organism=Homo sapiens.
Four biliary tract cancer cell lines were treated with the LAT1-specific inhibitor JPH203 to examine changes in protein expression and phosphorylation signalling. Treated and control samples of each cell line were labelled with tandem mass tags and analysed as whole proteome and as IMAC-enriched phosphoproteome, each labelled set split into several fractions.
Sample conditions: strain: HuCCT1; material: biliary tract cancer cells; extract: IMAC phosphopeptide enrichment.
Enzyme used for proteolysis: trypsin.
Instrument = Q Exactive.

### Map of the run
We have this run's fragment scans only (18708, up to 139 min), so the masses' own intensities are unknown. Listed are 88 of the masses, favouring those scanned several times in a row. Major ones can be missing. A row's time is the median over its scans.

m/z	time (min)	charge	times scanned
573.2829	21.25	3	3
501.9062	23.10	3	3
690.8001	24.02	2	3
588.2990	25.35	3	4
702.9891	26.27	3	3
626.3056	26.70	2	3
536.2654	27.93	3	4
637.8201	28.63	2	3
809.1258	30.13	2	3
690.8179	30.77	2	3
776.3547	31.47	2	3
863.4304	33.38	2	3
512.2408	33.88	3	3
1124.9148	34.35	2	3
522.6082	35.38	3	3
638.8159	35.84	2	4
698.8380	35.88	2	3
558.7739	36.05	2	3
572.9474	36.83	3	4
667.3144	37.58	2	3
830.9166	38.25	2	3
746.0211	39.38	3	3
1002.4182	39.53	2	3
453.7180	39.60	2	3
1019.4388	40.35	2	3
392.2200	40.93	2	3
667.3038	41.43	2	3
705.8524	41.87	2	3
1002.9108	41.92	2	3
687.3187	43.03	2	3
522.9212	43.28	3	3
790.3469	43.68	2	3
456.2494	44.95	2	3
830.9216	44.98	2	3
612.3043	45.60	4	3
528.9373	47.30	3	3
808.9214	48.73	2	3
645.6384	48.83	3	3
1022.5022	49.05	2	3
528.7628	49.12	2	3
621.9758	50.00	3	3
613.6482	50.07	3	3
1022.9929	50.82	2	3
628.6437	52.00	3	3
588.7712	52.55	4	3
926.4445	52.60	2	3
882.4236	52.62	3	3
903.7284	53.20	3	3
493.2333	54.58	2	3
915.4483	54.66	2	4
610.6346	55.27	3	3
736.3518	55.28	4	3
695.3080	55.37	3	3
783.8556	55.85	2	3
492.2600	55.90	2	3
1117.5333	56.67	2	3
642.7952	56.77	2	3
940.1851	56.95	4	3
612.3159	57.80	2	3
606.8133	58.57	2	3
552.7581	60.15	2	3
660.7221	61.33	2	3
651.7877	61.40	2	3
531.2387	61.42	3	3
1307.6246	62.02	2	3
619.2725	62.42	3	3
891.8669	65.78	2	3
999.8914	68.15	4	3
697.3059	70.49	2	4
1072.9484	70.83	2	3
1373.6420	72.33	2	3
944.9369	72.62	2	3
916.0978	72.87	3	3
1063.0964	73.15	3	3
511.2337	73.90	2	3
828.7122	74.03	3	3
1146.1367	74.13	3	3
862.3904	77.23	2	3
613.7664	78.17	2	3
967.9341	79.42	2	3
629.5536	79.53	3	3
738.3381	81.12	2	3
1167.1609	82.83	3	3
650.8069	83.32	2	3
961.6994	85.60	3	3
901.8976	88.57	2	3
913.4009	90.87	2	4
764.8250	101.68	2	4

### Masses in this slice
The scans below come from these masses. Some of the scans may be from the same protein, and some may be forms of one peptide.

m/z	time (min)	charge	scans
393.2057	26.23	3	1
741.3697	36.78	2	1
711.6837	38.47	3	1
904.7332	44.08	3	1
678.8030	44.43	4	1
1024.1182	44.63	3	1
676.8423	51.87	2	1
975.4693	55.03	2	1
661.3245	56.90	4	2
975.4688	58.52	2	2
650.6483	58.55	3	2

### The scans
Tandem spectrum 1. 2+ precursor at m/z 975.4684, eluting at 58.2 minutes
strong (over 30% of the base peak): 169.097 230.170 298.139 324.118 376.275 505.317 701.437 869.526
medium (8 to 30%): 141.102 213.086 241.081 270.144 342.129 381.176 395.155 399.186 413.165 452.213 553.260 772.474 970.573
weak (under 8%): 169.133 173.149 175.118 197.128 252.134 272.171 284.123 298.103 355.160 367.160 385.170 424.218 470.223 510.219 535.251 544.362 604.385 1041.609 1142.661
Interpretation: (+42.01)-S(+79.97)ETAPAETATPAPVEK(+229.16) (medium, 70%); alternatively (+42.01)-SET(+79.97)APAETATPAPVEK(+229.16) (very low, 30%)
The doubt is over which residue is modified.
Assigned peaks for the leading candidate: 376.275 y1, 505.317 y2, 604.385 y3, 701.437 y4, 772.474 y5, 869.526 y6, 970.573 y7, 1041.609 y8, 1142.661 y9, 241.081 b2-H3PO4, 342.129 b3-H3PO4, 413.165 b4-H3PO4, 510.219 b5-H3PO4, 141.102 int. AP-CO, 169.097 int. AP, 169.133 int. PV-CO, 197.128 int. PV, 252.134 int. TAP-H2O, 270.144 int. TAP, 298.139 int. PAE, 399.186 int. ETAP, 470.223 int. PAETA, 230.170 cleaved tag

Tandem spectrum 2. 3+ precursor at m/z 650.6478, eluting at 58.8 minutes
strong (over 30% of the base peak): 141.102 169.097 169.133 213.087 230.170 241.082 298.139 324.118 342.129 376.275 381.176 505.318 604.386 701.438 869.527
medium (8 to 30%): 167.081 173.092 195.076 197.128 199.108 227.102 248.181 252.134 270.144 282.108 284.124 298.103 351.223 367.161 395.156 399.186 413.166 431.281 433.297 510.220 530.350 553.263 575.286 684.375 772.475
Interpretation: (+42.01)-S(+79.97)ETAPAETATPAPVEK(+229.16) (very low, 35%); alternatively (+42.01)-SET(+79.97)APAETATPAPVEK(+229.16) (very low, 30%); alternatively (+42.01)-SETAPAETAT(+79.97)PAPVEK(+229.16) (very low, 25%); alternatively (+42.01)-SETAPAET(+79.97)ATPAPVEK(+229.16) (very low, 5%)
The doubt is over which residue is modified.
Assigned peaks for the leading candidate: 376.275 y1, 505.318 y2, 604.386 y3, 701.438 y4, 351.223 y4^2+, 772.475 y5, 869.527 y6, 241.082 b2-H3PO4, 342.129 b3-H3PO4, 413.166 b4-H3PO4, 510.220 b5-H3PO4, 141.102 int. AP-CO, 169.097 int. AP, 169.133 int. PV-CO, 173.092 int. TA, 197.128 int. PV, 199.108 int. TP, 252.134 int. TAP-H2O, 270.144 int. TAP, 298.139 int. PAE, 399.186 int. ETAP, 230.170 cleaved tag

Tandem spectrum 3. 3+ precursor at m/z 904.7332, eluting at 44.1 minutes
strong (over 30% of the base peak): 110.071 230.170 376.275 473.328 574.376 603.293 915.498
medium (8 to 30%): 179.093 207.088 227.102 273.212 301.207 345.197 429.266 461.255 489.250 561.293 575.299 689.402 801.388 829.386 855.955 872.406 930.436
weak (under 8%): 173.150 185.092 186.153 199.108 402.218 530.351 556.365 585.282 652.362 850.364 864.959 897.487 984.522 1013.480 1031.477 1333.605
Interpretation: (+229.16)-N(+0.98)GS(+79.97)NPETTTSGGC(+57.02)HSPEDTPK(+229.16) (fairly high, 90%)
Assigned peaks: 376.275 y1, 473.328 y2, 574.376 y3, 689.402 y4, 915.498 y6, 345.197 b1, 402.218 b2, 556.365 y3-H2O, 897.487 y6-H2O, 984.522 y7-H2O, 561.293 y8-H2O^2+, 585.282 b4-H3PO4, 1013.480 b8-H3PO4, 850.364 b15-H3PO4^2+, 185.092 int. SP, 199.108 int. TP, 227.102 int. PE, 110.071 immonium H, 230.170 cleaved tag

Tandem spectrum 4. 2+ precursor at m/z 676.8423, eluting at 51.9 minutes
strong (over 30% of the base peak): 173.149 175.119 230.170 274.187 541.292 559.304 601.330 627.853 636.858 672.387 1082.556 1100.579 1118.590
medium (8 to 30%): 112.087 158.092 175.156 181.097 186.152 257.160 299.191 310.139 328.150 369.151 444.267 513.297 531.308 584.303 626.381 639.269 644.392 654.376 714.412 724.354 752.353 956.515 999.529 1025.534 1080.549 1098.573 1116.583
Interpretation: (+229.16)-S(+79.97)NQIPTEVR (high, 99%)
Assigned peaks: 175.119 y1, 274.187 y2, 601.330 y5, 714.412 y6, 956.515 y8, 639.269 b3, 752.353 b4, 158.092 y1-NH3, 257.160 y2-NH3, 584.303 y5-NH3, 541.292 b3-H3PO4, 654.376 b4-H3PO4, 724.354 a4, 627.853 p-H3PO4^2+, 310.139 int. PTE-H2O, 328.150 int. PTE, 112.087 immonium R-NH3, 230.170 cleaved tag

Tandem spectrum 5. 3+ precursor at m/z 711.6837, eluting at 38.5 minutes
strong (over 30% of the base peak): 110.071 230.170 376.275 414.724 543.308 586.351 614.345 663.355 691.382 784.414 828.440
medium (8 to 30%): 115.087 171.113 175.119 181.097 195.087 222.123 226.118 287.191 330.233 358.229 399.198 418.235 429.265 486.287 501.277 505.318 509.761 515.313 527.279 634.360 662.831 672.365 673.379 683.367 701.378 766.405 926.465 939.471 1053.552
Interpretation: (+229.16)-GAAGGAST(+79.97)PTPQHGEEK(+229.16) (medium, 75%); alternatively (+229.16)-GAAGGASTPT(+79.97)PQHGEEK(+229.16) (very low, 20%)
The doubt is over which residue is modified.
Assigned peaks for the leading candidate: 376.275 y1, 505.318 y2, 634.360 y3, 691.382 y4, 828.440 y5, 414.724 y5^2+, 1053.552 y7, 527.279 y7^2+, 287.191 b1, 358.229 b2, 429.265 b3, 486.287 b4, 543.308 b5, 614.345 b6, 701.378 b7, 939.471 y6-NH3, 683.367 b7-H2O, 784.414 b8-H3PO4, 330.233 a2, 515.313 a5, 586.351 a6, 673.379 a7, 195.087 int. HG, 226.118 int. PQ, 110.071 immonium H, 230.170 cleaved tag

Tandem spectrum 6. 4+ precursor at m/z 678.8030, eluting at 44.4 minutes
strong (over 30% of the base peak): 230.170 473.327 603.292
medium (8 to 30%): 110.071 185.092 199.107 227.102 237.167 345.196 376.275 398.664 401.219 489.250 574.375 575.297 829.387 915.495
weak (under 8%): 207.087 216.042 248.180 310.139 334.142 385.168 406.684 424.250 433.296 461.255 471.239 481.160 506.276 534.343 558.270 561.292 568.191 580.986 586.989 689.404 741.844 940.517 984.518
Interpretation: (+229.16)-N(+0.98)GS(+79.97)NPETTTSGGC(+57.02)HSPEDTPK(+229.16) (low, 45%); alternatively (+229.16)-NGSNPETTTSGGC(+57.02)HS(+79.97)PEDTPK(+229.16) as its M+1 isotope (low, 45%)
Assigned peaks for the leading candidate: 376.275 y1, 473.327 y2, 237.167 y2^2+, 574.375 y3, 689.404 y4, 915.495 y6, 345.196 b1, 984.518 y7-H2O, 561.292 y8-H2O^2+, 741.844 y12-H2O^2+, 471.239 b3-H3PO4, 110.071 immonium H, 230.170 cleaved tag

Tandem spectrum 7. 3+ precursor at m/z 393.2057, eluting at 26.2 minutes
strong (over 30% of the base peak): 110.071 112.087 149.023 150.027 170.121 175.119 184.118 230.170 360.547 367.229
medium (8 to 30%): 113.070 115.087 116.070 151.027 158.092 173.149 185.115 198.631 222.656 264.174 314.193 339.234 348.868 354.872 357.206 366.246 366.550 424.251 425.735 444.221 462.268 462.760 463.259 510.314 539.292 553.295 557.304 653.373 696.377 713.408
Interpretation: (+229.16)-HGET(+79.97)LRR (high, 99%)
Assigned peaks: 175.119 y1, 222.656 y3^2+, 367.229 b1, 184.118 b1^2+, 424.251 b2, 553.295 b3, 158.092 y1-NH3, 314.193 y2-NH3, 264.174 y4-H3PO4^2+, 713.408 y6-H3PO4, 357.206 y6-H3PO4^2+, 339.234 a1, 360.547 p-H3PO4^3+, 110.071 immonium H, 112.087 immonium R-NH3, 230.170 cleaved tag

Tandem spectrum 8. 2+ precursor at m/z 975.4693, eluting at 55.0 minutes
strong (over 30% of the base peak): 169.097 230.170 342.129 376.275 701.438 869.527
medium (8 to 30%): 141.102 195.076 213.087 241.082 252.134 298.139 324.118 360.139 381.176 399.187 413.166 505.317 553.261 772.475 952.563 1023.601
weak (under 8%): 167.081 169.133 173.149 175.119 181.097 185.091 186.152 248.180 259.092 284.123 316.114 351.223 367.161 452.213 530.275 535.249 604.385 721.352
Interpretation: (+42.01)-SETAPAETAT(+79.97)PAPVEK(+229.16) (high, 98%)
Assigned peaks: 376.275 y1, 505.317 y2, 604.385 y3, 701.438 y4, 772.475 y5, 869.527 y6, 259.092 b2, 360.139 b3, 952.563 y7-H3PO4, 1023.601 y8-H3PO4, 241.082 b2-H2O, 342.129 b3-H2O, 413.166 b4-H2O, 141.102 int. AP-CO, 169.097 int. AP, 298.139 int. PAE, 399.187 int. ETAP, 230.170 cleaved tag

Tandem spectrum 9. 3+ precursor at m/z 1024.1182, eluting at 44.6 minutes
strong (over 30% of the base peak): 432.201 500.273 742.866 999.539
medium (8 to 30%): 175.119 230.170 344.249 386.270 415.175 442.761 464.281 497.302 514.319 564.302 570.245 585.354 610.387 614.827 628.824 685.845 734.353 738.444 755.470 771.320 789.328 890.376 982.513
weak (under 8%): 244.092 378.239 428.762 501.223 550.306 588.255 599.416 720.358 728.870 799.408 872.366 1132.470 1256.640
Interpretation: (+229.16)-RQLQEDQENNLQDNQTSNSS(+79.97)PC(+57.02)R (fairly high, 95%)
Assigned peaks: 175.119 y1, 432.201 y3, 386.270 b1, 755.470 b4, 378.239 b4^2+, 442.761 b5^2+, 999.539 b6, 500.273 b6^2+, 564.302 b7^2+, 1256.640 b8, 628.824 b8^2+, 685.845 b9^2+, 742.866 b10^2+, 799.408 b11^2+, 415.175 y3-NH3, 501.223 y4-H3PO4, 588.255 y5-H3PO4, 789.328 y7-H3PO4, 890.376 y8-H3PO4, 1132.470 y10-H3PO4, 497.302 b2-NH3, 610.387 b3-NH3, 738.444 b4-NH3, 982.513 b6-NH3, 734.353 b10-NH3^2+, 599.416 a3, 244.092 int. DQ, 230.170 cleaved tag

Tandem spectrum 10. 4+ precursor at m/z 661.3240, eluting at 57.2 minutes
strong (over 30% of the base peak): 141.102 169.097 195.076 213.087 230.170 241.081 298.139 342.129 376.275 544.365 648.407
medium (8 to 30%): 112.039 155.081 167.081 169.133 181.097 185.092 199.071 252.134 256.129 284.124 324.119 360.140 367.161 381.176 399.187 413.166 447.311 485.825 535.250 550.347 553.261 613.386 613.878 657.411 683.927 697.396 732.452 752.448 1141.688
Interpretation: (+42.01)-SETAPAETAT(+79.97)PAPVEK(+229.16)S(+79.97)PAK(+229.16) (medium, 70%); alternatively (+42.01)-SETAPAET(+79.97)ATPAPVEK(+229.16)S(+79.97)PAK(+229.16) (very low, 15%); alternatively (+42.01)-S(+79.97)ETAPAETATPAPVEK(+229.16)S(+79.97)PAK(+229.16) (very low, 10%)
The doubt is over which residue is modified.
Assigned peaks for the leading candidate: 376.275 y1, 447.311 y2, 544.365 y3, 697.396 y8^2+, 360.140 b3, 613.386 y4-H3PO4, 485.825 y5-H3PO4^2+, 550.347 y6-H3PO4^2+, 648.407 y8-H3PO4^2+, 683.927 y9-H3PO4^2+, 732.452 y10-H3PO4^2+, 241.081 b2-H2O, 342.129 b3-H2O, 413.166 b4-H2O, 141.102 int. AP-CO, 169.097 int. AP, 298.139 int. PAE, 399.187 int. ETAP, 230.170 cleaved tag

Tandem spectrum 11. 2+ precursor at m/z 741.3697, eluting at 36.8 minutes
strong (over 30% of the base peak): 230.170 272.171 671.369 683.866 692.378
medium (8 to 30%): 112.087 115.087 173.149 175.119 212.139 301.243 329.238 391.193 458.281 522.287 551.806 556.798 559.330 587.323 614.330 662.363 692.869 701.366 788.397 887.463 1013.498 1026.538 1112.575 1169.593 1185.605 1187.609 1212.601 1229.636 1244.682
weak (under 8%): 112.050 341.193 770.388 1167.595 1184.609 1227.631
Interpretation: (+229.16)-VEENSVRS(+79.97)PR (high, 99%)
Assigned peaks: 175.119 y1, 272.171 y2, 391.193 y6^2+, 329.238 b1, 458.281 b2, 587.323 b3, 701.366 b4, 788.397 b5, 887.463 b6, 522.287 b7^2+, 341.193 y3-H3PO4, 770.388 b5-H2O, 1026.538 b7-NH3, 556.798 b8-H3PO4^2+, 301.243 a1, 559.330 a3, 692.378 p-H3PO4^2+, 112.087 immonium R-NH3, 230.170 cleaved tag

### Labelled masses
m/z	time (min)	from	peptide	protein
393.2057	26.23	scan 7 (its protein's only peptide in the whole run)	(+229.16)-HGET(+79.97)LRR	KRT83 (or a close relative), a contaminant (rests on one peptide)
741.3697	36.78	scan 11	(+229.16)-VEENSVRS(+79.97)PR	PHF3
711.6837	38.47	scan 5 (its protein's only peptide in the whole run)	(+229.16)-GAAGGAST(+79.97)PTPQHGEEK(+229.16) (site uncertain)	LZTS3 (rests on one peptide)
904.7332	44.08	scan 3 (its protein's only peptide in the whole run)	(+229.16)-N(+0.98)GS(+79.97)NPETTTSGGC(+57.02)HSPEDTPK(+229.16)	GOLGA2 (rests on one peptide)
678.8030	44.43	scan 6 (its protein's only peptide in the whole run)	(+229.16)-N(+0.98)GS(+79.97)NPETTTSGGC(+57.02)HSPEDTPK(+229.16) (modification uncertain)	GOLGA2 (rests on one peptide)
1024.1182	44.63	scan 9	(+229.16)-RQLQEDQENNLQDNQTSNSS(+79.97)PC(+57.02)R	PHF3
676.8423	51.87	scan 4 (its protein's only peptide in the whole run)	(+229.16)-S(+79.97)NQIPTEVR	FUNDC2 (rests on one peptide)
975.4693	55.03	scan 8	(+42.01)-SETAPAETAT(+79.97)PAPVEK(+229.16)	H1-5
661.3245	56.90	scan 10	(+42.01)-SETAPAETAT(+79.97)PAPVEK(+229.16)S(+79.97)PAK(+229.16) (site uncertain)	H1-5
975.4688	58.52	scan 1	(+42.01)-S(+79.97)ETAPAETATPAPVEK(+229.16) (site uncertain)	H1-5
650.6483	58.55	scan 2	(+42.01)-S(+79.97)ETAPAETATPAPVEK(+229.16) (site uncertain)	H1-5

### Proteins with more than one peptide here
- Scans 1, 2, 8 and 10: 2 peptides of Histone H1.5 (H1-5, P16401). These scans cover residues 2-21 of its 226 residues.
- Scans 9 and 11: 2 peptides of PHD finger protein 3 (PHF3, Q92576). These scans cover residues 118-127 and 1595-1617 of its 2039 residues.